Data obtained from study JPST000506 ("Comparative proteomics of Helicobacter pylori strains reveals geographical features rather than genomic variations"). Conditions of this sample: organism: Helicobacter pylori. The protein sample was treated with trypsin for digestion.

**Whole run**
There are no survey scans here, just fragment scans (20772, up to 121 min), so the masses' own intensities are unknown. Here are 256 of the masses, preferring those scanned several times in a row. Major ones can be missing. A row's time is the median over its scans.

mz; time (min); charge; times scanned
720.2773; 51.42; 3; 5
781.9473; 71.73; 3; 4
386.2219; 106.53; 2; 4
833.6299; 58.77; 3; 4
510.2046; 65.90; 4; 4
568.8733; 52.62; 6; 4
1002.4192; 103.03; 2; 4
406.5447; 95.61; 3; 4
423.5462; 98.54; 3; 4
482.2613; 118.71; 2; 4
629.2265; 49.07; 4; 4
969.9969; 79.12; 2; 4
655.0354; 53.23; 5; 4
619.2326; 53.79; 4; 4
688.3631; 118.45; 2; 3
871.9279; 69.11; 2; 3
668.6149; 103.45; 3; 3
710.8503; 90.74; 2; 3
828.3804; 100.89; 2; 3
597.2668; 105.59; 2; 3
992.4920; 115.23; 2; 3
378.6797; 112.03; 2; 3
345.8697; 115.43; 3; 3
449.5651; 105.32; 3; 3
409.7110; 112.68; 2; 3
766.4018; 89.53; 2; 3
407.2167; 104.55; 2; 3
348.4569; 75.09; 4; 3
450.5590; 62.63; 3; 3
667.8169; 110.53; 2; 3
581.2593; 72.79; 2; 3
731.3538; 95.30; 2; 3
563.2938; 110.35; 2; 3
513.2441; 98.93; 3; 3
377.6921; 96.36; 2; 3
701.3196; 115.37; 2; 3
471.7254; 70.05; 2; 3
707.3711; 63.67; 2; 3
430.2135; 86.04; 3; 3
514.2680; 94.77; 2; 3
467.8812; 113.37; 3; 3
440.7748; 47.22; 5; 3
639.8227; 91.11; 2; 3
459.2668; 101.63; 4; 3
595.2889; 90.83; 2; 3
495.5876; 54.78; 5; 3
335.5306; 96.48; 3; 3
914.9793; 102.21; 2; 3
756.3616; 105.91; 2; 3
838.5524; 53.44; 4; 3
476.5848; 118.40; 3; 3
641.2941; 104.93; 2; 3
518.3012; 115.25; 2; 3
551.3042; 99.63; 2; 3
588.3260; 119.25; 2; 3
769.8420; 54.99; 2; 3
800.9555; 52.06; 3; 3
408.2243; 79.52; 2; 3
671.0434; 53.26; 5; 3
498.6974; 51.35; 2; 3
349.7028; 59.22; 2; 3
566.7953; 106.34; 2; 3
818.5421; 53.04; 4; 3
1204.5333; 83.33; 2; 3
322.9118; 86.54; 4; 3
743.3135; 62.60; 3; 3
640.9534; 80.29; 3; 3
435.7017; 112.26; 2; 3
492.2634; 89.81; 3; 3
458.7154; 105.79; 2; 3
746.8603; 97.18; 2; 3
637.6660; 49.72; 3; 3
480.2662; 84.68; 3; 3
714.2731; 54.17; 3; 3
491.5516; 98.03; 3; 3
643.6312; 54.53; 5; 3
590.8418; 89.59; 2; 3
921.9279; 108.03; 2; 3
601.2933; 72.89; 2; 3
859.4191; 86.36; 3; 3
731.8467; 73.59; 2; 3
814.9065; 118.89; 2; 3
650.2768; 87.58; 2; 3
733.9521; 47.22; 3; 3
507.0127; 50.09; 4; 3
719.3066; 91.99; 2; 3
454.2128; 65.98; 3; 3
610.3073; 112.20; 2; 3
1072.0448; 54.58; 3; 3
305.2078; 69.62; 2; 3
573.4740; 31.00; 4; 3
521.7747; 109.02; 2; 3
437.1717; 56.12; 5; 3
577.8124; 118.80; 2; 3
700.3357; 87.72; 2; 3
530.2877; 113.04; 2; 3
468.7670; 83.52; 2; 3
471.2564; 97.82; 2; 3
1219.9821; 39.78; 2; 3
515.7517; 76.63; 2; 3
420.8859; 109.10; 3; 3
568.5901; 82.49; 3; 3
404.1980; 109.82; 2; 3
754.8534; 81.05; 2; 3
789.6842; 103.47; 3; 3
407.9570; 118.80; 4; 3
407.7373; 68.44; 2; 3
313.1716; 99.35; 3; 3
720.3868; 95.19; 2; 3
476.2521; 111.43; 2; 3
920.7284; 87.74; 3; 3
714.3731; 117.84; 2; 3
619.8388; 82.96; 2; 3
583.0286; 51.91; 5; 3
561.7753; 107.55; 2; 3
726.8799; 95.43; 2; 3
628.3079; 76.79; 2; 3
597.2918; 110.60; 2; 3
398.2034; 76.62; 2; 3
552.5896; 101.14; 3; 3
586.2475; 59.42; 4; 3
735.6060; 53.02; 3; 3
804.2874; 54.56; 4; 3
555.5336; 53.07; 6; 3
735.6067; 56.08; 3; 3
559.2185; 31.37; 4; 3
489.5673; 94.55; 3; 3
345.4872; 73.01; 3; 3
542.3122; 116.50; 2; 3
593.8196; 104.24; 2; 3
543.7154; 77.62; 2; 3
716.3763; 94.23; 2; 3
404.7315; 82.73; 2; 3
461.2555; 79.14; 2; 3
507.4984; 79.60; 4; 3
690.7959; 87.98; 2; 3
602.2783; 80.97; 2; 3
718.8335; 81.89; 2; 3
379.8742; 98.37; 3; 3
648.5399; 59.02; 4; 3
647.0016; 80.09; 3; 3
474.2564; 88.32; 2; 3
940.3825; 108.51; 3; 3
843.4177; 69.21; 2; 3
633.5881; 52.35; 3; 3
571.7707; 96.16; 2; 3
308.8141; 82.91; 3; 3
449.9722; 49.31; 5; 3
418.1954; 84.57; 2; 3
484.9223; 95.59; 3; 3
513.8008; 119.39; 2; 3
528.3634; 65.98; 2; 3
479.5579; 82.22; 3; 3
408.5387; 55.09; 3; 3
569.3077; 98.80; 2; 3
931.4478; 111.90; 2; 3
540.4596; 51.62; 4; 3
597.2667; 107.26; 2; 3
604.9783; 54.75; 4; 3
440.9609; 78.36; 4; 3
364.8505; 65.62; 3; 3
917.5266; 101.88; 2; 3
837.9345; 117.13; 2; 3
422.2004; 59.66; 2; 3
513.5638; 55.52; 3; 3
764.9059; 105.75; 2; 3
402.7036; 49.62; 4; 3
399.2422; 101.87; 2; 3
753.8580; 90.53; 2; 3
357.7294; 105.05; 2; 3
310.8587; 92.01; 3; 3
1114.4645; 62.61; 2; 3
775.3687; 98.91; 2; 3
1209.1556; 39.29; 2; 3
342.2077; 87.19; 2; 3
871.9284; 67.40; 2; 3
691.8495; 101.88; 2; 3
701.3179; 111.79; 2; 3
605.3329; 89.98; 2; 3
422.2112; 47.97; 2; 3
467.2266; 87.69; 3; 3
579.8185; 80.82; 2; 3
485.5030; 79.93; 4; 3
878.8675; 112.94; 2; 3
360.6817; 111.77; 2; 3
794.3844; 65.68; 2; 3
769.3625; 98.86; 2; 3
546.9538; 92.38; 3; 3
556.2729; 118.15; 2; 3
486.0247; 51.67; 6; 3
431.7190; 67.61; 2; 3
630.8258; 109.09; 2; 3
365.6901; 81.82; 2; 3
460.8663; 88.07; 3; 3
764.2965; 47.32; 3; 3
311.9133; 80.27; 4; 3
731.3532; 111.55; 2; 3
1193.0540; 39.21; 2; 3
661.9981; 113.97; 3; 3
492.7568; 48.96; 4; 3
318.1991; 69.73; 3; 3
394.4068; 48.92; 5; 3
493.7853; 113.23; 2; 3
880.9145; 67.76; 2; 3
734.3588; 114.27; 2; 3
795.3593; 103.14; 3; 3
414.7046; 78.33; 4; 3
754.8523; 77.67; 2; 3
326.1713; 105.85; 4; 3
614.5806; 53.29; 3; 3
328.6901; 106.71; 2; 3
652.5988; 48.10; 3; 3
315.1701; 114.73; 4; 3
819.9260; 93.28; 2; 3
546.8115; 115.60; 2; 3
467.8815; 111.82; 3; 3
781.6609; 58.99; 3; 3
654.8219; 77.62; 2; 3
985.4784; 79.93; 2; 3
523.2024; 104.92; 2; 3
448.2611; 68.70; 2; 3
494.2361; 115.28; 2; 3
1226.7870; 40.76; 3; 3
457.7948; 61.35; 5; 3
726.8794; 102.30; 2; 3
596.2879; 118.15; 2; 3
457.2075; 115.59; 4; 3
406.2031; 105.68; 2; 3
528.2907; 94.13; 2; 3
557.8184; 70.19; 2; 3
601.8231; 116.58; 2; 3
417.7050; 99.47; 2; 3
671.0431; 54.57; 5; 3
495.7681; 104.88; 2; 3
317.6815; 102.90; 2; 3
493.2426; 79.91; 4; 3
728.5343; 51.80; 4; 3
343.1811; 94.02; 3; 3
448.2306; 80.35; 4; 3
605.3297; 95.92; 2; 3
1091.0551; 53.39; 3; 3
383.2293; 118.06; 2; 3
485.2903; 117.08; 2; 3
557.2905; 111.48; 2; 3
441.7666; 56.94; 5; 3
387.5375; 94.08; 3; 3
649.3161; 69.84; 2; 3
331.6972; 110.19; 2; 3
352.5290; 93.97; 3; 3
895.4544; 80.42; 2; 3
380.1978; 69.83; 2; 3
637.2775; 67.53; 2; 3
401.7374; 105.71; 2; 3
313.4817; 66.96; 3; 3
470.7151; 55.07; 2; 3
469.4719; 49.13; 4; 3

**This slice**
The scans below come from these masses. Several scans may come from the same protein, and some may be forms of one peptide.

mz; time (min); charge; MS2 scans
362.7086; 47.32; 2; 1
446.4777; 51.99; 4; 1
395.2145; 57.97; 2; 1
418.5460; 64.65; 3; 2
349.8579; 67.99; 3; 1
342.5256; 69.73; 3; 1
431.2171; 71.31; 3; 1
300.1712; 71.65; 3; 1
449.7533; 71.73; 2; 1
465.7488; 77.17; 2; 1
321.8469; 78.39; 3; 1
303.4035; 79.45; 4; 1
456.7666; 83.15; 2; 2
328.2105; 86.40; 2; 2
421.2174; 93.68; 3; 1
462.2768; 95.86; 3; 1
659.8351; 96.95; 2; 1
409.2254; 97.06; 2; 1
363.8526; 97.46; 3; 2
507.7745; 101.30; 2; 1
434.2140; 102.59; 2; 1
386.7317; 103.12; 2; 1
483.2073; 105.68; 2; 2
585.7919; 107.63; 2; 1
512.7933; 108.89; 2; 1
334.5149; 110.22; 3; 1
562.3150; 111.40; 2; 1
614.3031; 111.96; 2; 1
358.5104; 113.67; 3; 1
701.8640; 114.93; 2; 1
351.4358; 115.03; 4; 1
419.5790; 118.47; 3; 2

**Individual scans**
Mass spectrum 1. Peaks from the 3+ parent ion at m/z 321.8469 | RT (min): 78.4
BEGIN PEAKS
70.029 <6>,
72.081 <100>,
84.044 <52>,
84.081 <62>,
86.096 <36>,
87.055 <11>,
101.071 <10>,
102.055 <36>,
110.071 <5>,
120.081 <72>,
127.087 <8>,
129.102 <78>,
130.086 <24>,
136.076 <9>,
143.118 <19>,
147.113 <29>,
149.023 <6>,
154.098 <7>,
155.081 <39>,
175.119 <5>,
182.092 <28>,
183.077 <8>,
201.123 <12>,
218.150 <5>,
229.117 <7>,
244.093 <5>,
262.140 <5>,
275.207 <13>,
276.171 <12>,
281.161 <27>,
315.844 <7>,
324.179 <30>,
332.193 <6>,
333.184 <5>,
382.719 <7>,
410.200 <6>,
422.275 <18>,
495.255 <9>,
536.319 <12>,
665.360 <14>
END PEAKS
Suggested sequence: QAVENFKK (high)
From: Beta-lactamase (hcpA, A5JG68)
Annotation:
  72.08 imm(V)
  84.04 imm(E-H2O)
  84.08 imm(K-NH3)
  87.06 imm(N)
  101.07 a1
  102.06 imm(E)
  120.08 imm(F)
  129.10 y1-H2O
  130.09 y1-NH3
  147.11 y1
  182.09 b2-H2O
  183.08 b2-NH3
  201.12 internal VE-CO
  229.12 internal VE
  244.09 internal EN
  275.21 y2
  276.17 internal FK
  281.16 b3-H2O
  315.84 precursor-H2O^3
  324.18 y5-H2O^2
  333.18 y5^2
  382.72 y6^2
  410.20 b4-H2O
  422.28 y3
  536.32 y4
  665.36 y5

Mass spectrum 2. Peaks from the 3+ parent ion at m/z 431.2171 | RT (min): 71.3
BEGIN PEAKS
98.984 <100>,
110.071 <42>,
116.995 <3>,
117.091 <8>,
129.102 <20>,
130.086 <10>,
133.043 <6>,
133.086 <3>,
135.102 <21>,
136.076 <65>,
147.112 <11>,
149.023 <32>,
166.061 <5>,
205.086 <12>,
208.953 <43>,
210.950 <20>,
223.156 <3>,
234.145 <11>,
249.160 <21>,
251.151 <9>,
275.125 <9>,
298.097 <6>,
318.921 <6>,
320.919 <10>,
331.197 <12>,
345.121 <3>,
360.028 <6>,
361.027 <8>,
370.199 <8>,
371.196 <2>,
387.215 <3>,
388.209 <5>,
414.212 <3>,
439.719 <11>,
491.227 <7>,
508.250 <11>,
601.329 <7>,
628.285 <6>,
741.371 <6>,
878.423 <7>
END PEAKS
Suggested sequence: YIHHIHC(+57.02)PSK (high)
From: Glycosyltransferase family 4 protein (HGK51_04875, A0ABD7CDQ9)
Annotation:
  110.07 imm(H)
  129.10 y1-H2O
  130.09 y1-NH3
  133.04 imm(C(cam))
  136.08 imm(Y)
  147.11 y1
  234.15 y2
  249.16 a2
  331.20 y3
  345.12 internal C(+57.02)PS
  388.21 internal IHH
  414.21 b3
  439.72 y7^2
  491.23 y4
  508.25 y8^2
  628.29 y5
  741.37 y6
  878.42 y7

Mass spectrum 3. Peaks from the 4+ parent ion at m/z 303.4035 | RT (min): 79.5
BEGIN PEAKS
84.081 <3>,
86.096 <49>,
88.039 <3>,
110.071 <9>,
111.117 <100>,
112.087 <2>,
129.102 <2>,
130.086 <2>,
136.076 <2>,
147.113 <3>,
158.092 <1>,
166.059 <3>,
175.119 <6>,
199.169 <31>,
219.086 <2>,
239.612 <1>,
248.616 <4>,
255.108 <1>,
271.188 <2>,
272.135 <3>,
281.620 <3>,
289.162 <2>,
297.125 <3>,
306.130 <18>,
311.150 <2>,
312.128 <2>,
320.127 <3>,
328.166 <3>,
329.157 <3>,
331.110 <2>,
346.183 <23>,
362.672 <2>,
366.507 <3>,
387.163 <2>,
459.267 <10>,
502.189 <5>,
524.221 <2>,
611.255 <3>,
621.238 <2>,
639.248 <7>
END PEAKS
Suggested sequence: IDDRDHLGNR (high)
From: Bifunctional DNA-directed RNA polymerase subunit beta-beta' (rpoBC, O25806)
Annotation:
  86.10 imm(L/I)
  88.04 imm(D)
  110.07 imm(H)
  112.09 imm(R-NH3)
  158.09 y1-NH3
  175.12 y1
  272.14 y2-NH3
  289.16 y2
  328.17 y8^3
  329.16 y3-NH3
  346.18 y3
  366.51 y9^3
  387.16 internal DDR
  459.27 y4
  502.19 internal DDRD
  524.22 internal DRDH

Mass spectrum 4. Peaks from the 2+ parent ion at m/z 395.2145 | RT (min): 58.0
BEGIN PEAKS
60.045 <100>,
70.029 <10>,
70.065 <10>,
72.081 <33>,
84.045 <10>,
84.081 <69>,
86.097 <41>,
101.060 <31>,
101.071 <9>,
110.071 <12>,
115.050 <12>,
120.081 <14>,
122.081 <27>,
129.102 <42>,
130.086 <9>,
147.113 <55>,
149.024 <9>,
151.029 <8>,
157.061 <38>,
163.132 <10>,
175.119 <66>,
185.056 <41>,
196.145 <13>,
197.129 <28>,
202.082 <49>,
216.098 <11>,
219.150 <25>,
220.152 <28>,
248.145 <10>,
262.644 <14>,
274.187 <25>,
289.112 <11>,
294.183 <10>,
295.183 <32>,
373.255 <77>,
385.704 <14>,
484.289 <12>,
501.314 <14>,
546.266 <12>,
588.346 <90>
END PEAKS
Suggested sequence: SNSQVVR (high)
From: Small ribosomal subunit protein uS4 (rpsD, P56011)
Annotation:
  60.05 a1
  72.08 imm(V)
  84.05 imm(Q-NH3)
  101.07 imm(Q)
  175.12 y1
  185.06 b2-NH3
  202.08 b2
  216.10 internal SQ
  274.19 y2
  289.11 b3
  373.26 y3
  484.29 y4-NH3
  501.31 y4
  588.35 y5

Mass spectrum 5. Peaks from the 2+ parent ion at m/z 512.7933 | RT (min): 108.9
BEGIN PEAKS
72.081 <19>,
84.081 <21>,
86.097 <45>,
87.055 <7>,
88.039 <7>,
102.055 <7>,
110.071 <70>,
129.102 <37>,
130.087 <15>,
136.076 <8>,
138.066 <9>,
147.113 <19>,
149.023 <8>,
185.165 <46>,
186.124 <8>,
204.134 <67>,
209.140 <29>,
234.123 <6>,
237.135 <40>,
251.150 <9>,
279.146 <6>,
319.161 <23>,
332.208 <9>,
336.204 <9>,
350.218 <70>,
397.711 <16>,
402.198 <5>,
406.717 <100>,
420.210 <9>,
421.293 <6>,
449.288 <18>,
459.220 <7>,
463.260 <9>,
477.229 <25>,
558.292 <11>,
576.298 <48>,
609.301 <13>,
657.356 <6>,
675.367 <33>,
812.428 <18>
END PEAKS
Suggested sequence: VIHVVGTN(+0.98)GK (high)
From: Dihydrofolate synthase/folylpolyglutamate synthase (A0A6F8ESS2)
Annotation:
  72.08 imm(V)
  84.08 imm(K-NH3)
  86.10 imm(L/I)
  110.07 imm(H)
  129.10 y1-H2O
  130.09 y1-NH3
  147.11 y1
  185.17 a2
  186.12 y2-H2O
  204.13 y2
  209.14 internal HV-CO
  237.14 internal HV
  251.15 internal IH
  319.16 y3
  332.21 b3-H2O
  336.20 internal HVV
  350.22 b3
  397.71 y8-H2O^2
  402.20 y4-H2O
  406.72 y8^2
  420.21 y4
  421.29 a4
  449.29 b4
  459.22 y5-H2O
  463.26 y9^2
  477.23 y5
  558.29 y6-H2O
  576.30 y6
  657.36 y7-H2O
  675.37 y7
  812.43 y8

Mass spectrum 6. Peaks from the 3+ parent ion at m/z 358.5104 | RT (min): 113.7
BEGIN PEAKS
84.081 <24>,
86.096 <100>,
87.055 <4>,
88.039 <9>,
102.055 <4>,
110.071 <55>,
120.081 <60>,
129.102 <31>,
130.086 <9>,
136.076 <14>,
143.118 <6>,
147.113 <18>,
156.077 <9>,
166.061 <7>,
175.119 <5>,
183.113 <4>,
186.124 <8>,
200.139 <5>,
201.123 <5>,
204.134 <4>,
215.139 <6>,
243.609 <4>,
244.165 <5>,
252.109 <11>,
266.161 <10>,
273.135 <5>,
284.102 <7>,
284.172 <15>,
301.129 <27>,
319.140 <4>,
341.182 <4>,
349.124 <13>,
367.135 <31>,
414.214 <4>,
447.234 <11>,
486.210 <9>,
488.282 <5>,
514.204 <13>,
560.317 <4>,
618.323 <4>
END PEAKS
Suggested sequence: HNDFLYHK (high)
From: Bifunctional anthranilate synthase component I family protein/aminotransferase class IV (RGC63_03030, A0AAW9KJ39)
Annotation:
  84.08 imm(K-NH3)
  86.10 imm(L/I)
  87.06 imm(N)
  88.04 imm(D)
  110.07 imm(H)
  120.08 imm(F)
  129.10 y1-H2O
  130.09 y1-NH3
  136.08 imm(Y)
  147.11 y1
  252.11 b2
  266.16 y2-H2O
  273.14 internal YH-CO
  284.17 y2
  301.13 internal YH
  349.12 b3-H2O
  367.14 b3
  414.21 internal LYH
  447.23 y3
  486.21 a4
  514.20 b4
  560.32 y4

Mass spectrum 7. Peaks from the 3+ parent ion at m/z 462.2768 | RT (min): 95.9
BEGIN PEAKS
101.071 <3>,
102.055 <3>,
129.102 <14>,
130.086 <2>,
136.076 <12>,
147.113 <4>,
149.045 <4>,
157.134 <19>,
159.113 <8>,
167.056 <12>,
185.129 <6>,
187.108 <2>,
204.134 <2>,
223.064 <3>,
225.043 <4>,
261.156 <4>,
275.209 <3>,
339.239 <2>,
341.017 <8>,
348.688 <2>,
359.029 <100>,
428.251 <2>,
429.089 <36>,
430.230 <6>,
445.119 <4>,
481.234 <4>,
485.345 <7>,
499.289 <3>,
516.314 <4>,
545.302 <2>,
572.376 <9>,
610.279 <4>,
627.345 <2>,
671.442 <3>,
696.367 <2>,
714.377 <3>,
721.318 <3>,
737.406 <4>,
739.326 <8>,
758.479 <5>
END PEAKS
Suggested sequence: KAVEAQSVSPLKK (fairly high)
From: Uncharacterized protein (AA973_07015, A0A1A9HA58)
Annotation:
  101.07 imm(Q)
  102.06 imm(E)
  129.10 y1-H2O
  130.09 y1-NH3
  147.11 y1
  275.21 y2
  348.69 b7-H2O^2
  428.25 b4
  485.35 y4
  499.29 b5
  572.38 y5
  627.35 b6
  671.44 y6
  696.37 b7-H2O
  714.38 b7
  758.48 y7

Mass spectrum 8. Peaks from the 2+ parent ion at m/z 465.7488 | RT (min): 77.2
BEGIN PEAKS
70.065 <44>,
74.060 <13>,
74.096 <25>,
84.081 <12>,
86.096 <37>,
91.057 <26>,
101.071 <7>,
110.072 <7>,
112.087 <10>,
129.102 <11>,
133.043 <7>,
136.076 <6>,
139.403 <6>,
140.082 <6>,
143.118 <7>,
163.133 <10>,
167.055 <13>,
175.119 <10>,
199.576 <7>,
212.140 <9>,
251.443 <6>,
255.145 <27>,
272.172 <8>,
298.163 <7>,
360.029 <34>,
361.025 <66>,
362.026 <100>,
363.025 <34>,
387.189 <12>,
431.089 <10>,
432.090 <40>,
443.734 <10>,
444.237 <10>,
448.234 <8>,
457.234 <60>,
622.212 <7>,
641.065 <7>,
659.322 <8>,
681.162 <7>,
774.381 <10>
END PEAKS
Suggested sequence: RWSQTPR (very low)
From: Competence protein ComGF (AA977_03310, A0A1A9HER6), if the peptide is right
Annotation:
  70.07 imm(P)
  74.06 imm(T)
  101.07 imm(Q)
  112.09 imm(R-NH3)
  175.12 y1
  255.15 y2-NH3
  272.17 y2
  457.23 precursor-NH3^2
  659.32 b5
  774.38 y6

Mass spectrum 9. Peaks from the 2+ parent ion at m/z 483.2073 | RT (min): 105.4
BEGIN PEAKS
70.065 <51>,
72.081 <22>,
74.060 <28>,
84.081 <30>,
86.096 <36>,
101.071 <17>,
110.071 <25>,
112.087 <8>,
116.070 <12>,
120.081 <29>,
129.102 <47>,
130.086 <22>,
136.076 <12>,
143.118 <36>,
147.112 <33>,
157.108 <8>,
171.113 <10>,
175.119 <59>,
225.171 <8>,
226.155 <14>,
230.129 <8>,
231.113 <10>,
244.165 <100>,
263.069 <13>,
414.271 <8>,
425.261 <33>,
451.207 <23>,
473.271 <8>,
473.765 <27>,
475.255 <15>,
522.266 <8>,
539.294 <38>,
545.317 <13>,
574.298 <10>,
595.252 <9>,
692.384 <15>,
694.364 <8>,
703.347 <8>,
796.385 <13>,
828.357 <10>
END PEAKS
Suggested sequence: M(+15.99)DEC(+57.02)GLPK (high)
From: Bifunctional DNA-directed RNA polymerase subunit beta-beta' (rpoBC, O25806)
Annotation:
  70.07 imm(P)
  84.08 imm(K-NH3)
  86.10 imm(L/I)
  129.10 y1-H2O
  130.09 y1-NH3
  147.11 y1
  226.16 y2-H2O
  244.17 y2
  263.07 b2
  414.27 y4
  451.21 precursor-CH4SO^2
  574.30 y5
  703.35 y6

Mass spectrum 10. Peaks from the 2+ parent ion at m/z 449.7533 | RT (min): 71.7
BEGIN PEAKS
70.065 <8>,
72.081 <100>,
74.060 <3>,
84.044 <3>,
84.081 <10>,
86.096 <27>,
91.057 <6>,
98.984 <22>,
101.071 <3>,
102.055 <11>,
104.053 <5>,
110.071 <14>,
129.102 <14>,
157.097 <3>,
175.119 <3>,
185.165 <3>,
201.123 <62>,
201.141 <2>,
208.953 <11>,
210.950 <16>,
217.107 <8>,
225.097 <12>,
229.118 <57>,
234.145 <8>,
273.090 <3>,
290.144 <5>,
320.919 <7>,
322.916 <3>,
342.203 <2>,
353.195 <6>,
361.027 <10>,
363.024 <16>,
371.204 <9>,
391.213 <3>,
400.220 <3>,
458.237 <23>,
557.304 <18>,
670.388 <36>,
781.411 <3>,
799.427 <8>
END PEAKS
Suggested sequence: VEIVSHSK (high)
From: a variant or close relative of tRNA-2-methylthio-N(6)-dimethylallyladenosine synthase (miaB, P56131)
Annotation:
  72.08 imm(V)
  84.04 imm(E-H2O)
  84.08 imm(K-NH3)
  86.10 imm(L/I)
  102.06 imm(E)
  110.07 imm(H)
  129.10 y1-H2O
  201.12 a2
  225.10 internal SH
  229.12 b2
  234.15 y2
  342.20 b3
  353.20 y3-H2O
  371.20 y3
  391.21 y7-H2O^2
  400.22 y7^2
  458.24 y4
  557.30 y5
  670.39 y6
  799.43 y7

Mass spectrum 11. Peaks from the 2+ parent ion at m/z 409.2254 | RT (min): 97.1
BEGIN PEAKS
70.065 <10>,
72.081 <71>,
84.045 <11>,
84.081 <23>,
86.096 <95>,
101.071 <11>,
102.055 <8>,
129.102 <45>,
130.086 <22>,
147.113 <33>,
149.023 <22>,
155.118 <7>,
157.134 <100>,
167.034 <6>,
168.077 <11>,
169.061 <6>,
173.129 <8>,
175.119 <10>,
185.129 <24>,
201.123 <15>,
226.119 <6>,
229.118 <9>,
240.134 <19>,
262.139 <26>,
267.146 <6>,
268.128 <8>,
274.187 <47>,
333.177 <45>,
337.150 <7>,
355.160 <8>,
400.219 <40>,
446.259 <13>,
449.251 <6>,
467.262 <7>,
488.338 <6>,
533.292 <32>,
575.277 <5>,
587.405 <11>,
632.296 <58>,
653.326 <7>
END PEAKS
Suggested sequence: QGVSIADK (fairly high)
From: Bifunctional DNA-directed RNA polymerase subunit beta-beta' (rpoBC, O25806)
Annotation:
  72.08 imm(V)
  84.05 imm(Q-NH3)
  84.08 imm(K-NH3)
  86.10 imm(L/I)
  101.07 a1
  129.10 y1-H2O
  130.09 y1-NH3
  147.11 y1
  157.13 internal IA-CO
  168.08 b2-H2O
  169.06 b2-NH3
  173.13 internal SI-CO
  185.13 internal IA
  201.12 internal SI
  262.14 y2
  267.15 y5^2
  268.13 b3-NH3
  333.18 y3
  355.16 b4-NH3
  400.22 precursor-H2O^2
  446.26 y4
  467.26 b5-H2O
  533.29 y5
  653.33 b7-H2O

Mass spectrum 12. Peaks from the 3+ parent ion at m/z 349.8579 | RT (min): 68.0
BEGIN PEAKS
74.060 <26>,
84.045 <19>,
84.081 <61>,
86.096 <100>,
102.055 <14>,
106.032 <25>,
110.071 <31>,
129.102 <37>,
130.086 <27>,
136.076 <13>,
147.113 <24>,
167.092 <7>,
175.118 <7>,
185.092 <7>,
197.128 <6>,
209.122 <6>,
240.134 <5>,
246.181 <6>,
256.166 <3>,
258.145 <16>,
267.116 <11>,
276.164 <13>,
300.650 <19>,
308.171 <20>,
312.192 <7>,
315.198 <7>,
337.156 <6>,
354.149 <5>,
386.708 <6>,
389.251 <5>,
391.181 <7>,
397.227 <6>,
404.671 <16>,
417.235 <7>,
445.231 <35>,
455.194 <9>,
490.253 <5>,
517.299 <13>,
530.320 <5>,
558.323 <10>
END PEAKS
Suggested sequence: (+57.02)-LHHLVDEK (low) / LH(+57.02)HLVDEK (very low)
Localization is not certain.
From: Bifunctional DNA-directed RNA polymerase subunit beta-beta' (rpoBC, O25806), if the peptide is right
Annotation under the best match:
  74.06 y1^2
  84.05 imm(E-H2O)
  84.08 imm(K-NH3)
  86.10 imm(L/I)
  102.06 imm(E)
  110.07 imm(H)
  129.10 y1-H2O
  130.09 y1-NH3
  147.11 y1
  258.15 y2-H2O
  308.17 b2
  386.71 b6^2
  391.18 y3
  417.24 a3
  445.23 b3
  490.25 y4
  530.32 a4
  558.32 b4

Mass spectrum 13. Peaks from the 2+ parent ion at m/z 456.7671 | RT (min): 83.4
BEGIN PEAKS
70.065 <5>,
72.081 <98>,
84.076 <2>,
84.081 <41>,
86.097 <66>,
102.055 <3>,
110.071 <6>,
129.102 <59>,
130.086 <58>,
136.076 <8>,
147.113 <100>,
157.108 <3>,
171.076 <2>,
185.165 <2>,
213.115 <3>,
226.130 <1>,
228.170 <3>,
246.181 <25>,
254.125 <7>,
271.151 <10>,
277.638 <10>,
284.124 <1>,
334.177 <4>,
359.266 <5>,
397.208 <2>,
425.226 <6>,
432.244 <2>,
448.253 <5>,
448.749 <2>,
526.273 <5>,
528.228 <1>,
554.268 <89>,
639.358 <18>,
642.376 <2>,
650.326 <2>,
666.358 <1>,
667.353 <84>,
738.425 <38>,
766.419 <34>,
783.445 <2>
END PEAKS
Suggested sequence: RNPGELVK (high)
From: tRNA-2-methylthio-N(6)-dimethylallyladenosine synthase (miaB, P56131)
Annotation:
  70.07 imm(P)
  72.08 imm(V)
  84.08 imm(K-NH3)
  86.10 imm(L/I)
  102.06 imm(E)
  129.10 y1-H2O
  130.09 y1-NH3
  147.11 y1
  213.12 b4^2
  228.17 y2-H2O
  246.18 y2
  254.13 b2-NH3
  271.15 b2
  277.64 b5^2
  284.12 internal PGE
  334.18 b6^2
  359.27 y3
  397.21 internal PGEL
  425.23 b4
  448.25 precursor-NH3^2
  526.27 a5
  554.27 b5
  639.36 a6
  642.38 y6
  650.33 b6-NH3
  667.35 b6
  738.43 a7
  766.42 b7

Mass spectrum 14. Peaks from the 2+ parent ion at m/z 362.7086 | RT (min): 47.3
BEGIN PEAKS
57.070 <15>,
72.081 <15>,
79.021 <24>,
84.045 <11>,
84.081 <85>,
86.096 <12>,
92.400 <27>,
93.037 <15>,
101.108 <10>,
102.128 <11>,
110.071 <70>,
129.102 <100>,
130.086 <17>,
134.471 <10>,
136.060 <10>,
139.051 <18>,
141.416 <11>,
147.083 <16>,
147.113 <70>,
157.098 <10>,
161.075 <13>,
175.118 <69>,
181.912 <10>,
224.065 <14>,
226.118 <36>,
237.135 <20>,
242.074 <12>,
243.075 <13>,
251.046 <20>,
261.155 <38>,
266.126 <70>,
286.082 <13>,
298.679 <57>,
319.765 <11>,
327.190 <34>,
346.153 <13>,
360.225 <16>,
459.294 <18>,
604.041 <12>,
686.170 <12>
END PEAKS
Suggested sequence: AGHVVNK (fairly high)
From: Bifunctional DNA-directed RNA polymerase subunit beta-beta' (rpoBC, O25806)
Annotation:
  72.08 imm(V)
  84.08 imm(K-NH3)
  101.11 imm(K)
  110.07 imm(H)
  129.10 y1-H2O
  130.09 y1-NH3
  147.11 y1
  261.16 y2
  266.13 b3
  298.68 y5^2
  327.19 y6^2
  360.23 y3
  459.29 y4

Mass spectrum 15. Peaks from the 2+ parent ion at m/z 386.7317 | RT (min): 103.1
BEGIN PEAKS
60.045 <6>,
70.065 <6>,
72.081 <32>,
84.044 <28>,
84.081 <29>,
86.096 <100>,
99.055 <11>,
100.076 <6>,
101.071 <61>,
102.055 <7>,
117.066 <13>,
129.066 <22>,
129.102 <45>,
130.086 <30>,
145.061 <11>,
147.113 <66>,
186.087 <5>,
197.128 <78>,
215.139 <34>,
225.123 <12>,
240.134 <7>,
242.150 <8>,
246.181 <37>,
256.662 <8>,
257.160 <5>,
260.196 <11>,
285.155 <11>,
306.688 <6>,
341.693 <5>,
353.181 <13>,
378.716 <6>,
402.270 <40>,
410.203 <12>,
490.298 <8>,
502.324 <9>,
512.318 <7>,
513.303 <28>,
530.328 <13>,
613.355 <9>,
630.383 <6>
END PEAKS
Suggested sequence: EIQGVVK (high)
From: Microcin C ABC transporter permease YejB (HK440_06930, A0AAE7DV09)
Annotation:
  72.08 imm(V)
  84.04 imm(E-H2O)
  84.08 imm(K-NH3)
  86.10 imm(L/I)
  101.07 imm(Q)
  102.06 a1
  129.10 y1-H2O
  130.09 y1-NH3
  147.11 y1
  186.09 internal QG
  215.14 a2
  225.12 b2-H2O
  242.15 internal IQ
  246.18 y2
  257.16 y5-NH3^2
  285.16 internal QGV
  353.18 b3-H2O
  402.27 y4
  410.20 b4-H2O
  513.30 y5-NH3
  530.33 y5

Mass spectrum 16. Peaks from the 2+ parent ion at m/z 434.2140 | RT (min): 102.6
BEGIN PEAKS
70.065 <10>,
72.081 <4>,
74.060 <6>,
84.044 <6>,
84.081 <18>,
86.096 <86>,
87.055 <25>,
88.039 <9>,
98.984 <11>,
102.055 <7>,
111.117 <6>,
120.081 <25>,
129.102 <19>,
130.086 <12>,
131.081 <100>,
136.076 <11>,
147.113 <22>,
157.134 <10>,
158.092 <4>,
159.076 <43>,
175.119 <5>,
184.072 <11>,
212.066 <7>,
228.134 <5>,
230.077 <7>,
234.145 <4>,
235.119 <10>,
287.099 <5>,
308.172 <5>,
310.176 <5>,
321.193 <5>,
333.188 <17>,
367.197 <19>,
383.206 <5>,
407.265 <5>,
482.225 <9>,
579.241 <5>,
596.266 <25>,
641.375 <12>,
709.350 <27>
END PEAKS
Suggested sequence: SALNDGYK (high)
From: Nucleoid-associated protein HP_0035 (HP_0035, O24876) (or a close relative)
Annotation:
  84.08 imm(K-NH3)
  86.10 imm(L/I)
  87.06 imm(N)
  88.04 imm(D)
  129.10 y1-H2O
  130.09 y1-NH3
  131.08 a2
  136.08 imm(Y)
  147.11 y1
  159.08 b2
  228.13 internal LN
  230.08 internal ND
  287.10 internal NDG
  310.18 y2
  367.20 y3
  482.23 y4
  579.24 y5-NH3
  596.27 y5
  709.35 y6

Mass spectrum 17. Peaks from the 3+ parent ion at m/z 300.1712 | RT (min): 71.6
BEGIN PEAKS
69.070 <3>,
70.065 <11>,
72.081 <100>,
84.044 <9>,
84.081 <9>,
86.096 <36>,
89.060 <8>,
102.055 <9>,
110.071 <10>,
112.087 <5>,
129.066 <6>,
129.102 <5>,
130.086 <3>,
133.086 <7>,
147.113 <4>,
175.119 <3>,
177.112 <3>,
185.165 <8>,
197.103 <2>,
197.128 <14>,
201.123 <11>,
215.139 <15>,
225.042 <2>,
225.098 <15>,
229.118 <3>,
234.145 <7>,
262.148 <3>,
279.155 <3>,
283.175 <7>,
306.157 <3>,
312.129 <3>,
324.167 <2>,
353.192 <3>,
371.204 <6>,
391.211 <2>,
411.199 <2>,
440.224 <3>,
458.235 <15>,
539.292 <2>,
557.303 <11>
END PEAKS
The same neutral mass as scan 10, in a different charge state and at about the same time. Shared peaks include scan 10's b2, y2, y3, y4 and y5.
Suggested sequence: VEIVSHSK (high)
From: a variant or close relative of tRNA-2-methylthio-N(6)-dimethylallyladenosine synthase (miaB, P56131)
Annotation:
  72.08 imm(V)
  84.04 imm(E-H2O)
  84.08 imm(K-NH3)
  86.10 imm(L/I)
  102.06 imm(E)
  110.07 imm(H)
  129.10 y1-H2O
  130.09 y1-NH3
  147.11 y1
  197.10 internal SH-CO
  201.12 a2
  225.10 internal SH
  229.12 b2
  234.15 y2
  279.16 y5^2
  306.16 internal VSH-H2O
  312.13 internal SHS
  324.17 internal VSH
  353.19 y3-H2O
  371.20 y3
  391.21 y7-H2O^2
  411.20 internal VSHS
  440.22 y4-H2O
  458.24 y4
  539.29 y5-H2O
  557.30 y5

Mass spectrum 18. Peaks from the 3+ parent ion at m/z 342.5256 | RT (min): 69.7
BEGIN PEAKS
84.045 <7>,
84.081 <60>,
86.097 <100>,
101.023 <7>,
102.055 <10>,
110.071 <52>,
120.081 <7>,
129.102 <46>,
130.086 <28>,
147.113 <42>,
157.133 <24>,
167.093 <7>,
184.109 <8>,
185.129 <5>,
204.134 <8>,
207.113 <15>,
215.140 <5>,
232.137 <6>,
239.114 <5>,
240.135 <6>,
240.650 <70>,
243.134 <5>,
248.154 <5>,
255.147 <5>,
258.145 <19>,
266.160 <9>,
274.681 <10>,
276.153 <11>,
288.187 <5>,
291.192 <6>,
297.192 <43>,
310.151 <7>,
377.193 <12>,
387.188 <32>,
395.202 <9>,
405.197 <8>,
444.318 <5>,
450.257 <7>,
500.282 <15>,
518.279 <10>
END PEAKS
Suggested sequence: HKEILEEK (high)
From: tRNA-2-methylthio-N(6)-dimethylallyladenosine synthase (miaB, P56131)
Annotation:
  84.05 imm(E-H2O)
  84.08 imm(K-NH3)
  86.10 imm(L/I)
  102.06 imm(E)
  110.07 imm(H)
  129.10 y1-H2O
  130.09 y1-NH3
  147.11 y1
  215.14 internal EI-CO
  243.13 internal EI
  248.15 b2-H2O
  258.15 y2-H2O
  266.16 b2
  276.15 y2
  377.19 b3-H2O
  387.19 y3-H2O
  395.20 b3
  405.20 y3
  518.28 y4

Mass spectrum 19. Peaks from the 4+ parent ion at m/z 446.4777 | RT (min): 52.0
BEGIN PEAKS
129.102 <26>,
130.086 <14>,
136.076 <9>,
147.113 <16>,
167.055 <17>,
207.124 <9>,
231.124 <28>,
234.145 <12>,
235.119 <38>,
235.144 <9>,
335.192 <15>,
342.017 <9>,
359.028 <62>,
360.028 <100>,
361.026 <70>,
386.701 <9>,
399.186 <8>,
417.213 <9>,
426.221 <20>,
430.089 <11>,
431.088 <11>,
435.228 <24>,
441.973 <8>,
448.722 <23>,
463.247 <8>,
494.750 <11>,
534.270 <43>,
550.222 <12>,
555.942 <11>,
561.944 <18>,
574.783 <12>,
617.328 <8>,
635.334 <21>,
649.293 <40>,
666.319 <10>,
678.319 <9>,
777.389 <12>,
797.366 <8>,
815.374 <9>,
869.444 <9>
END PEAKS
Suggested sequence: VYRDDKHPHTAQTSK (high)
From: Large ribosomal subunit protein uL13 (rplM, P56038)
Annotation:
  129.10 y1-H2O
  130.09 y1-NH3
  136.08 imm(Y)
  147.11 y1
  207.12 internal HP-CO
  234.15 y2
  235.12 internal HP
  235.14 a2
  335.19 y3
  386.70 y7^2
  426.22 y8-H2O^2
  435.23 y8^2
  441.97 precursor-H2O^4
  448.72 b7-H2O^2
  463.25 y4
  494.75 y9-H2O^2
  534.27 b4
  550.22 internal YRDD
  561.94 y14^3
  574.78 b9^2
  617.33 y6-H2O
  635.33 y6
  649.29 b5
  777.39 b6
  869.44 y8

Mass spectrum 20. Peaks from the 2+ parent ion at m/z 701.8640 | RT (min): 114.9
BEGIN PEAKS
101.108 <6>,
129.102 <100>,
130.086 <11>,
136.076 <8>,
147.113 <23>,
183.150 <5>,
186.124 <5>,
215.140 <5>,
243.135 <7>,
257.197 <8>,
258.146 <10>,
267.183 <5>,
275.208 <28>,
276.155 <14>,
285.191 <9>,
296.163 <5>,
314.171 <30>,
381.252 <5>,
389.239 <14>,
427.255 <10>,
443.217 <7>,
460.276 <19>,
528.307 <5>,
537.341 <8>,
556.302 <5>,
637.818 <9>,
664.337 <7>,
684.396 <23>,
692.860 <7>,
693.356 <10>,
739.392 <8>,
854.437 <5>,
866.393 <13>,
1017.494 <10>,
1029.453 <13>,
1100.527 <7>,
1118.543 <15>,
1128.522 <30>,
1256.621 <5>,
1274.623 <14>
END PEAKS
Suggested sequence: KGVTYDSDYVKK (high)
From: NADPH flavin oxidoreductase (frxA, V5SJG5)
Annotation:
  101.11 a1
  129.10 y1-H2O
  130.09 y1-NH3
  136.08 imm(Y)
  147.11 y1
  186.12 b2
  257.20 a3
  258.15 internal GVT
  267.18 b3-H2O
  275.21 y2
  285.19 b3
  537.34 y4
  637.82 y11^2
  664.34 b6
  692.86 precursor-H2O^2
  693.36 precursor-NH3^2
  739.39 y6
  854.44 y7
  866.39 b8
  1017.49 y8
  1029.45 b9
  1100.53 y9-H2O
  1118.54 y9
  1128.52 b10
  1256.62 b11
  1274.62 y11

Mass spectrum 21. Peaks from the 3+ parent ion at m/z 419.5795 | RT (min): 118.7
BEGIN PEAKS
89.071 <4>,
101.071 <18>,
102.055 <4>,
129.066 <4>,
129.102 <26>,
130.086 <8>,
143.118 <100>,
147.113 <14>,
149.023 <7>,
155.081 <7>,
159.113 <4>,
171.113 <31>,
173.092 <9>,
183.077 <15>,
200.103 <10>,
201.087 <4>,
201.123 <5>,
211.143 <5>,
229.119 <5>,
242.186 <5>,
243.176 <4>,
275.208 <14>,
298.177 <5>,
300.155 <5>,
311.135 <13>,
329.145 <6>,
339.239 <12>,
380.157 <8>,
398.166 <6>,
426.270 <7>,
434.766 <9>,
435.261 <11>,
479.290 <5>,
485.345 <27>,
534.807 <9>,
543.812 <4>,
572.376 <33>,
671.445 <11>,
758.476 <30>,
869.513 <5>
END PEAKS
Against scan 7, the neutral mass is about 128.09 Da lighter. Shared peaks include that scan's y1, y2, y4, y5, y6 and y7. Moved by the same mass: scan 7's b4 to 300.16 (b3 here).
Suggested sequence: AVEAQSVSPLKK (high)
From: Uncharacterized protein (AA973_07015, A0A1A9HA58)
Annotation:
  101.07 imm(Q)
  102.06 imm(E)
  129.10 y1-H2O
  130.09 y1-NH3
  143.12 a2
  147.11 y1
  171.11 b2
  173.09 internal EA-CO
  183.08 internal EA-H2O
  200.10 internal AQ
  201.09 internal EA
  201.12 internal VE-CO
  211.14 internal PL
  229.12 internal VE
  242.19 internal LK
  243.18 y4^2
  275.21 y2
  298.18 internal SPL
  300.16 b3
  311.14 internal EAQ-H2O
  329.15 internal EAQ
  339.24 internal PLK
  426.27 internal SPLK
  434.77 y8-H2O^2
  435.26 y8-NH3^2
  479.29 y9^2
  485.35 y4
  534.81 y10-H2O^2
  543.81 y10^2
  572.38 y5
  671.45 y6
  758.48 y7
  869.51 y8-NH3

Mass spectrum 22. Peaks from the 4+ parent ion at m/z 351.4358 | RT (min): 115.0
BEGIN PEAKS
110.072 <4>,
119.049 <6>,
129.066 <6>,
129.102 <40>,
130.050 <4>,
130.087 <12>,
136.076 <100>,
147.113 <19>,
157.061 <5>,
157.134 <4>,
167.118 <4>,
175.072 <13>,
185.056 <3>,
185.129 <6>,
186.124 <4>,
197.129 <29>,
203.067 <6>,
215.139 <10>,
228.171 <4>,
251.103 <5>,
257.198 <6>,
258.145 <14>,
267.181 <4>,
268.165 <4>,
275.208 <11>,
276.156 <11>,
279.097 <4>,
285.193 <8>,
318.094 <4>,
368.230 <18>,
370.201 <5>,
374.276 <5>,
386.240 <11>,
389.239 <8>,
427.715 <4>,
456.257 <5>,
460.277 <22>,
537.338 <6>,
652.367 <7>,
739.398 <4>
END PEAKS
Same neutral mass as scan 20, in a different charge state and at about the same time. The peaks in common include scan 20's b2, b3, y1, y2, y4 and y6.
Suggested sequence: KGVTYDSDYVKK (high)
From: NADPH flavin oxidoreductase (frxA, V5SJG5)
Annotation:
  129.10 y1-H2O
  130.09 y1-NH3
  136.08 imm(Y)
  147.11 y1
  175.07 internal DS-CO
  185.06 internal DS-H2O
  186.12 b2
  203.07 internal DS
  228.17 internal VK
  251.10 internal YD-CO
  257.20 a3
  258.15 internal GVT
  267.18 b3-H2O
  268.17 b3-NH3
  275.21 y2
  279.10 internal YD
  285.19 b3
  318.09 internal DSD
  368.23 b4-H2O
  370.20 y6^2
  374.28 y3
  386.24 b4
  427.72 y7^2
  537.34 y4
  652.37 y5
  739.40 y6

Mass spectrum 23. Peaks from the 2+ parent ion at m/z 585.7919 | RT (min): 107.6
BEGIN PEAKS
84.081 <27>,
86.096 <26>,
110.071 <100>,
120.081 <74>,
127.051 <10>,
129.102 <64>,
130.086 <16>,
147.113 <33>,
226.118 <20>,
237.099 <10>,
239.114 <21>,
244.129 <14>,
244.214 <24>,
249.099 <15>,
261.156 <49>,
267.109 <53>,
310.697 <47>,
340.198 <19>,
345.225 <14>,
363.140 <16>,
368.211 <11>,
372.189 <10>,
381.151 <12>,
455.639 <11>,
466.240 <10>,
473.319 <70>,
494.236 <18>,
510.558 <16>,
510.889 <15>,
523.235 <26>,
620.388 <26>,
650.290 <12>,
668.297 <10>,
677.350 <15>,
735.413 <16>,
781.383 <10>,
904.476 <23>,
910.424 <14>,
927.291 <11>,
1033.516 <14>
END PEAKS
Suggested sequence: HENISSLENK (high)
From: Uncharacterized protein (AA973_07015, A0A1A9HA58)
Annotation:
  84.08 imm(K-NH3)
  86.10 imm(L/I)
  110.07 imm(H)
  129.10 y1-H2O
  130.09 y1-NH3
  147.11 y1
  239.11 a2
  244.13 y2-NH3
  249.10 b2-H2O
  261.16 y2
  267.11 b2
  363.14 b3-H2O
  372.19 y3-H2O
  381.15 b3
  466.24 a4
  494.24 b4
  650.29 b6-H2O
  668.30 b6
  677.35 y6
  781.38 b7
  904.48 y8
  910.42 b8
  1033.52 y9

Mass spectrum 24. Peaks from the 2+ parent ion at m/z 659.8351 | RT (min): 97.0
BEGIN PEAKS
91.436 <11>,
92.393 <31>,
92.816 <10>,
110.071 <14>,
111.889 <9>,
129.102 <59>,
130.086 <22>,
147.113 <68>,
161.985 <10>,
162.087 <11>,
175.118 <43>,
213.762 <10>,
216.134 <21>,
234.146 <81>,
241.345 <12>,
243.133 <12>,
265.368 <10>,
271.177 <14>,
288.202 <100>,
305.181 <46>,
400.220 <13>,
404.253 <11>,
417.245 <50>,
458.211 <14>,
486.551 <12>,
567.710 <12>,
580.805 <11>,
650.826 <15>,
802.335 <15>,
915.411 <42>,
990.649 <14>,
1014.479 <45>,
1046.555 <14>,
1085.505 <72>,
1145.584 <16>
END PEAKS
Suggested sequence: (+57.02)-SQDEREIVASK (medium)
From: Bifunctional DNA-directed RNA polymerase subunit beta-beta' (rpoBC, O25806), if the peptide is right
Annotation:
  129.10 y1-H2O
  130.09 y1-NH3
  147.11 y1
  216.13 y2-H2O
  234.15 y2
  243.13 internal EI
  305.18 y3
  404.25 y4
  458.21 b7^2
  650.83 precursor-H2O^2
  802.34 b6
  915.41 b7
  1014.48 b8
  1046.56 y9
  1085.51 b9

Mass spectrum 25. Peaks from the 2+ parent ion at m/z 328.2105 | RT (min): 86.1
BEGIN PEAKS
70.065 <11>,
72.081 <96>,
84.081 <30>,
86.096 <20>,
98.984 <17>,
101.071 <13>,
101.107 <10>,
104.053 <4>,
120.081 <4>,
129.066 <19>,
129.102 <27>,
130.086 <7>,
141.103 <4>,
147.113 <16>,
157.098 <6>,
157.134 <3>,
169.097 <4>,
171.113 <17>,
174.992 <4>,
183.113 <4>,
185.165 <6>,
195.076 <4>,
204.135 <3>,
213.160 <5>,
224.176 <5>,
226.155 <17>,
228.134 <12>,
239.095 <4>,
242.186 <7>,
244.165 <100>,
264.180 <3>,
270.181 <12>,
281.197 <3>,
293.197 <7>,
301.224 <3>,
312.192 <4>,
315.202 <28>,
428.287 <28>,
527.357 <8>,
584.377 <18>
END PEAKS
Suggested sequence: AGVLAPK (high)
From: site-specific DNA-methyltransferase (adenine-specific) (BIZ48_03595, A0A1Q9J9G4)
Annotation:
  70.07 imm(P)
  72.08 imm(V)
  84.08 imm(K-NH3)
  86.10 imm(L/I)
  101.07 a2
  101.11 imm(K)
  129.07 b2
  129.10 y1-H2O
  130.09 y1-NH3
  141.10 internal AP-CO
  147.11 y1
  157.10 internal GV
  169.10 internal AP
  185.17 internal VL-CO
  213.16 internal VL
  226.16 y2-H2O
  228.13 b3
  244.17 y2
  264.18 y5^2
  270.18 internal GVL
  315.20 y3
  428.29 y4
  527.36 y5
  584.38 y6

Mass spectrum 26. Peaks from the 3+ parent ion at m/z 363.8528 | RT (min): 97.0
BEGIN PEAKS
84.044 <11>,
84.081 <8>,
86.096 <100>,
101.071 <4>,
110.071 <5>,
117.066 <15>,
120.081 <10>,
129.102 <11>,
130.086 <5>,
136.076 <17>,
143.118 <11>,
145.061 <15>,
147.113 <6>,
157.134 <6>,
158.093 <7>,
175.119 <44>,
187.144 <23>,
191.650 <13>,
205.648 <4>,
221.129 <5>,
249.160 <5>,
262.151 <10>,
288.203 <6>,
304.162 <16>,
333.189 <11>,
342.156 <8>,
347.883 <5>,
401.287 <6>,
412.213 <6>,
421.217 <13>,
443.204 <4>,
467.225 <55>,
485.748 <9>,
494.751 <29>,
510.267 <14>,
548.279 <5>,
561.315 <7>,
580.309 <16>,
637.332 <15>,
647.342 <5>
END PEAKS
Suggested sequence: TFH(+57.02)VGGTASR (fairly high)
From: Bifunctional DNA-directed RNA polymerase subunit beta-beta' (rpoBC, O25806)
Annotation:
  110.07 imm(H)
  120.08 imm(F)
  158.09 y1-NH3
  175.12 y1
  221.13 a2
  262.15 y2
  333.19 y3
  412.21 y8-H2O^2
  421.22 y8^2
  443.20 b3
  485.75 y9-H2O^2
  494.75 y9^2
  548.28 y6
  647.34 y7

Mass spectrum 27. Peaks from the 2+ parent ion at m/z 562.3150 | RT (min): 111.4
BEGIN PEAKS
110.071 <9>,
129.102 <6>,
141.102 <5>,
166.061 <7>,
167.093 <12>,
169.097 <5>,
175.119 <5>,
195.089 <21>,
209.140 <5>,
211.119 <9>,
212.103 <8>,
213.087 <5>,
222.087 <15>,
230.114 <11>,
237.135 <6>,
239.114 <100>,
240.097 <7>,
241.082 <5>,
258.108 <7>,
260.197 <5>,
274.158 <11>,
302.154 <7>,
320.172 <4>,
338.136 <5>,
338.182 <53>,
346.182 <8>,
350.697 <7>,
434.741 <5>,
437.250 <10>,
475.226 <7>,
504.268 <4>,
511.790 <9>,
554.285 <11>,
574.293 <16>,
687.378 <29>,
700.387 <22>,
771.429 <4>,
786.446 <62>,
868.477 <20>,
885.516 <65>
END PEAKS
Suggested sequence: THVVLVENGR (high)
From: a variant or close relative of tRNA-2-methylthio-N(6)-dimethylallyladenosine synthase (miaB, P56131)
Annotation:
  110.07 imm(H)
  175.12 y1
  209.14 internal HV-CO
  211.12 a2
  237.14 internal HV
  239.11 b2
  320.17 b3-H2O
  338.18 b3
  346.18 y3
  437.25 b4
  475.23 y4
  511.79 y9^2
  574.29 y5
  687.38 y6
  786.45 y7
  885.52 y8

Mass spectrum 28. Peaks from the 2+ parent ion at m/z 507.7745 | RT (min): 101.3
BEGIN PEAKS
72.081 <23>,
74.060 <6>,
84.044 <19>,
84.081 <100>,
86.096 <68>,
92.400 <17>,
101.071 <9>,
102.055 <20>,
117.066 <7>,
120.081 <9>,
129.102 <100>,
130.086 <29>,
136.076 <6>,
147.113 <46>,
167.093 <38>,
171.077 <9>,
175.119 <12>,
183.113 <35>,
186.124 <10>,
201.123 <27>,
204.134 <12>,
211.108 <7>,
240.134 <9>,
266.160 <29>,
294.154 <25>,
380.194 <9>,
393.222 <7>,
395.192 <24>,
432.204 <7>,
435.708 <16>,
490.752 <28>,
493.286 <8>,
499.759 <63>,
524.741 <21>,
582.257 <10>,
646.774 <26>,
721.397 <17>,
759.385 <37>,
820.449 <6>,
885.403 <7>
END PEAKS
Suggested sequence: H(+57.02)VVMISSGK (low) / (+57.02)-HVVMISSGK (low)
Localization is not certain.
From: Iron-sulfur cluster carrier protein (HGK51_01075, A0ABD7CBP1)
Annotation under the best match:
  72.08 imm(V)
  84.08 imm(K-NH3)
  86.10 imm(L/I)
  129.10 y1-H2O
  130.09 y1-NH3
  147.11 y1
  167.09 a1
  186.12 y2-H2O
  204.13 y2
  266.16 a2
  294.15 b2
  393.22 b3
  721.40 y7
  820.45 y8

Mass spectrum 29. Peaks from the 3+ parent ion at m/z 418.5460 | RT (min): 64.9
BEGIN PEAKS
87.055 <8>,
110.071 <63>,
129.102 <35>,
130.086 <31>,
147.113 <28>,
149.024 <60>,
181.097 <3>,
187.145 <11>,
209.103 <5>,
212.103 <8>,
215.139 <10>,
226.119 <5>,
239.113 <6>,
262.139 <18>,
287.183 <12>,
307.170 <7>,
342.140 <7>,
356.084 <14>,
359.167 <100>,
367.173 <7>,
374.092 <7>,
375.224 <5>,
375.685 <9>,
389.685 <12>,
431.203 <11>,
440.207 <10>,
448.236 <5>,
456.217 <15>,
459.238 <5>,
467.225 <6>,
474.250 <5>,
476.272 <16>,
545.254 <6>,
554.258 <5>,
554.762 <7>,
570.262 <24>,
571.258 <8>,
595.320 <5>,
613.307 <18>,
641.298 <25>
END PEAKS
Suggested sequence: RSDPNAHTLDK (high)
From: Cag pathogenicity island protein (HP0522, Q75XQ7)
Annotation:
  87.06 imm(N)
  110.07 imm(H)
  129.10 y1-H2O
  130.09 y1-NH3
  147.11 y1
  187.15 internal TL-CO
  209.10 internal AH
  212.10 internal PN
  215.14 internal TL
  239.11 internal HT
  262.14 y2
  307.17 y5^2
  342.14 b3-NH3
  359.17 b3
  375.22 y3
  389.69 b7^2
  431.20 b8-H2O^2
  440.21 b8^2
  448.24 y8^2
  456.22 b4
  459.24 y4-NH3
  467.23 internal HTLD
  476.27 y4
  545.25 b10-H2O^2
  554.26 b10^2
  554.76 b10^2 iso1
  570.26 b5
  595.32 y5-H2O
  613.31 a6
  641.30 b6

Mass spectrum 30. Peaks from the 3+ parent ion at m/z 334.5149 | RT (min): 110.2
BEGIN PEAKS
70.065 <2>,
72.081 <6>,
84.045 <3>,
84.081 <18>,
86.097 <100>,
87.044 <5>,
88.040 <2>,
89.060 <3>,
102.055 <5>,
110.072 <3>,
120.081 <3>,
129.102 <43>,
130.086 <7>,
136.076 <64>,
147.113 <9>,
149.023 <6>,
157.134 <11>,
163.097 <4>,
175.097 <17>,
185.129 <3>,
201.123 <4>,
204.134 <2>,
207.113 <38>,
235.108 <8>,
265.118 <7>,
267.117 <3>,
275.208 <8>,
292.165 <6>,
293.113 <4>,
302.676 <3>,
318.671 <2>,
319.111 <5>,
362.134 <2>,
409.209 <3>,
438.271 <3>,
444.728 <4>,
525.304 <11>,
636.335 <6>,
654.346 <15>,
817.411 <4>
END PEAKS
Suggested sequence: LAYESYKK (high)
From: Methyltransferase (AA977_01555, A0A1A9HBD7)
Annotation:
  84.05 imm(E-H2O)
  84.08 imm(K-NH3)
  86.10 imm(L/I)
  102.06 imm(E)
  129.10 y1-H2O
  130.09 y1-NH3
  136.08 imm(Y)
  147.11 y1
  157.13 a2
  185.13 b2
  207.11 internal AY-CO
  235.11 internal AY
  265.12 internal YE-CO
  275.21 y2
  292.17 internal YK
  293.11 internal YE
  318.67 y5-H2O^2
  409.21 y6^2
  438.27 y3
  444.73 y7^2
  525.30 y4
  636.34 y5-H2O
  654.35 y5
  817.41 y6

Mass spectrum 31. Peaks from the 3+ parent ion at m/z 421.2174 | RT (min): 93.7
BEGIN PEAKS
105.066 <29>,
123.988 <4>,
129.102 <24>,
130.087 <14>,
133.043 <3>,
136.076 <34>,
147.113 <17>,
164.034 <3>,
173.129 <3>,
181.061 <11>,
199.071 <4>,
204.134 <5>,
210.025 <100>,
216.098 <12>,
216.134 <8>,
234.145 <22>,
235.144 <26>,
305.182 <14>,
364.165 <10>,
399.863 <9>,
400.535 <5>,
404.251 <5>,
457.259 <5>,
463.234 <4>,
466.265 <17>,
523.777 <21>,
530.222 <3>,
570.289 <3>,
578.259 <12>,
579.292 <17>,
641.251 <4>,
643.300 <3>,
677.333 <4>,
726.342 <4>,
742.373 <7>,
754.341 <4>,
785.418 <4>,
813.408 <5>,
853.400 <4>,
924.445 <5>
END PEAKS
Suggested sequence: SQDEREIVASK (high)
From: Bifunctional DNA-directed RNA polymerase subunit beta-beta' (rpoBC, O25806)
Annotation:
  129.10 y1-H2O
  130.09 y1-NH3
  147.11 y1
  199.07 b2-NH3
  216.10 b2
  216.13 y2-H2O
  234.15 y2
  305.18 y3
  404.25 y4
  457.26 y8-H2O^2
  466.27 y8^2
  523.78 y9^2
  530.22 internal DERE
  579.29 y10-NH3^2

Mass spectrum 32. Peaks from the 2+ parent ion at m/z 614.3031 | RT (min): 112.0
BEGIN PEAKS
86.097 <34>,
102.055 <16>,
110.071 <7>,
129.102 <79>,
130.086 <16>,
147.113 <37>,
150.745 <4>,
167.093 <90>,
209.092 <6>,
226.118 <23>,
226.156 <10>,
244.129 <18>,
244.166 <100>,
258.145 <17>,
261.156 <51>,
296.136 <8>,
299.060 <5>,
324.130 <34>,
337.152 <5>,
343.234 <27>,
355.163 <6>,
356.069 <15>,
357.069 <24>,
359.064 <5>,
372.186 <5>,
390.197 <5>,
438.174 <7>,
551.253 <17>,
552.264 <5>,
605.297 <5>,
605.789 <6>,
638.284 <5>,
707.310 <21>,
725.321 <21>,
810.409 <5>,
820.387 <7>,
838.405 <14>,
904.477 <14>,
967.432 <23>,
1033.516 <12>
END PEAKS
Compared with scan 23, this peptide measures about 57.02 Da heavier. Recurring here: that scan's y1, y2, y8 and y9. Shifted by that mass: that scan's b2 to 324.13, b3 to 438.17, b4 to 551.25, b6 to 725.32, b7 to 838.41.
Suggested sequence: H(+57.02)ENISSLENK (low) / (+57.02)-HENISSLENK (very low)
Localization is not certain.
From: Uncharacterized protein (AA973_07015, A0A1A9HA58)
Annotation under the best match:
  86.10 imm(L/I)
  102.06 imm(E)
  110.07 imm(H)
  129.10 y1-H2O
  130.09 y1-NH3
  147.11 y1
  167.09 a1
  244.13 y2-NH3
  261.16 y2
  296.14 a2
  324.13 b2
  372.19 y3-H2O
  390.20 y3
  438.17 b3
  551.25 b4
  605.30 precursor-H2O^2
  605.79 precursor-NH3^2
  638.28 b5
  707.31 b6-H2O
  725.32 b6
  810.41 a7
  820.39 b7-H2O
  838.41 b7
  904.48 y8
  1033.52 y9

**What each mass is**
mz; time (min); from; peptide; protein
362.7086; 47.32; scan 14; AGHVVNK; rpoBC
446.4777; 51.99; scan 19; VYRDDKHPHTAQTSK; rplM
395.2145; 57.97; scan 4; SNSQVVR; rpsD
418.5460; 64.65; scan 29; RSDPNAHTLDK; Cag pathogenicity island protein (Q75XQ7)
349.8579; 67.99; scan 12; (+57.02)-LHHLVDEK (only a guess); rpoBC, if the peptide is right
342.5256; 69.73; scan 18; HKEILEEK; miaB
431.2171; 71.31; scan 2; YIHHIHC(+57.02)PSK; Glycosyltransferase family 4 protein (A0ABD7CDQ9)
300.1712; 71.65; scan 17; VEIVSHSK; a variant or close relative of miaB
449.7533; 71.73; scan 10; VEIVSHSK; a variant or close relative of miaB
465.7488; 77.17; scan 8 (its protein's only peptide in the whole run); RWSQTPR (only a guess); Competence protein ComGF (A0A1A9HER6), if the peptide is right (rests on one peptide)
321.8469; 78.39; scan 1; QAVENFKK; hcpA
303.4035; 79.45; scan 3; IDDRDHLGNR; rpoBC
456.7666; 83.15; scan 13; RNPGELVK; miaB
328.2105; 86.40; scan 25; AGVLAPK; site-specific DNA-methyltransferase (adenine-specific) (A0A1Q9J9G4)
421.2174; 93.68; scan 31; SQDEREIVASK; rpoBC
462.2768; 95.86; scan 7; KAVEAQSVSPLKK; Uncharacterized protein (A0A1A9HA58)
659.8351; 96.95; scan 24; (+57.02)-SQDEREIVASK (uncertain); rpoBC, if the peptide is right
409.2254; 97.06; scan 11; QGVSIADK; rpoBC
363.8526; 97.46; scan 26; TFH(+57.02)VGGTASR; rpoBC
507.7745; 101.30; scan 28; H(+57.02)VVMISSGK (site uncertain); Iron-sulfur cluster carrier protein (A0ABD7CBP1)
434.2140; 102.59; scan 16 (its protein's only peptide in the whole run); SALNDGYK; HP_0035 (or a close relative) (rests on one peptide)
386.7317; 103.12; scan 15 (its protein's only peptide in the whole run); EIQGVVK; Microcin C ABC transporter permease YejB (A0AAE7DV09) (rests on one peptide)
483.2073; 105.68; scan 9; M(+15.99)DEC(+57.02)GLPK; rpoBC
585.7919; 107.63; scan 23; HENISSLENK; Uncharacterized protein (A0A1A9HA58)
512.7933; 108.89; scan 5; VIHVVGTN(+0.98)GK; Dihydrofolate synthase/folylpolyglutamate synthase (A0A6F8ESS2)
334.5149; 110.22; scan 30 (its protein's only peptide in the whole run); LAYESYKK; Methyltransferase (A0A1A9HBD7) (rests on one peptide)
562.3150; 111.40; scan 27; THVVLVENGR; a variant or close relative of miaB
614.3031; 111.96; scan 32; H(+57.02)ENISSLENK (site uncertain); Uncharacterized protein (A0A1A9HA58)
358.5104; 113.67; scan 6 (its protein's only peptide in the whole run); HNDFLYHK; Bifunctional anthranilate synthase component I family protein/aminotransferase class IV (A0AAW9KJ39) (rests on one peptide)
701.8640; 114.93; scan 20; KGVTYDSDYVKK; frxA
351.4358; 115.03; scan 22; KGVTYDSDYVKK; frxA
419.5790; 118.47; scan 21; AVEAQSVSPLKK; Uncharacterized protein (A0A1A9HA58)

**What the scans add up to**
- Scans 3, 9, 11, 14, 26 and 31: 6 peptides of Bifunctional DNA-directed RNA polymerase subunit beta-beta' (rpoBC, O25806). These scans cover residues 454-463, 920-926, 1752-1759, 2299-2319 and 2754-2761 of its 2890 residues. Scans 12 and 24 may belong here too.
- Scans 7, 21, 23 and 32: 3 peptides of Uncharacterized protein (AA973_07015, A0A1A9HA58). These scans cover residues 167-176 and 213-225 of its 225 residues.
- Scans 10, 13, 17, 18 and 27: 4 peptides of tRNA-2-methylthio-N(6)-dimethylallyladenosine synthase (miaB, P56131) or of its close relatives.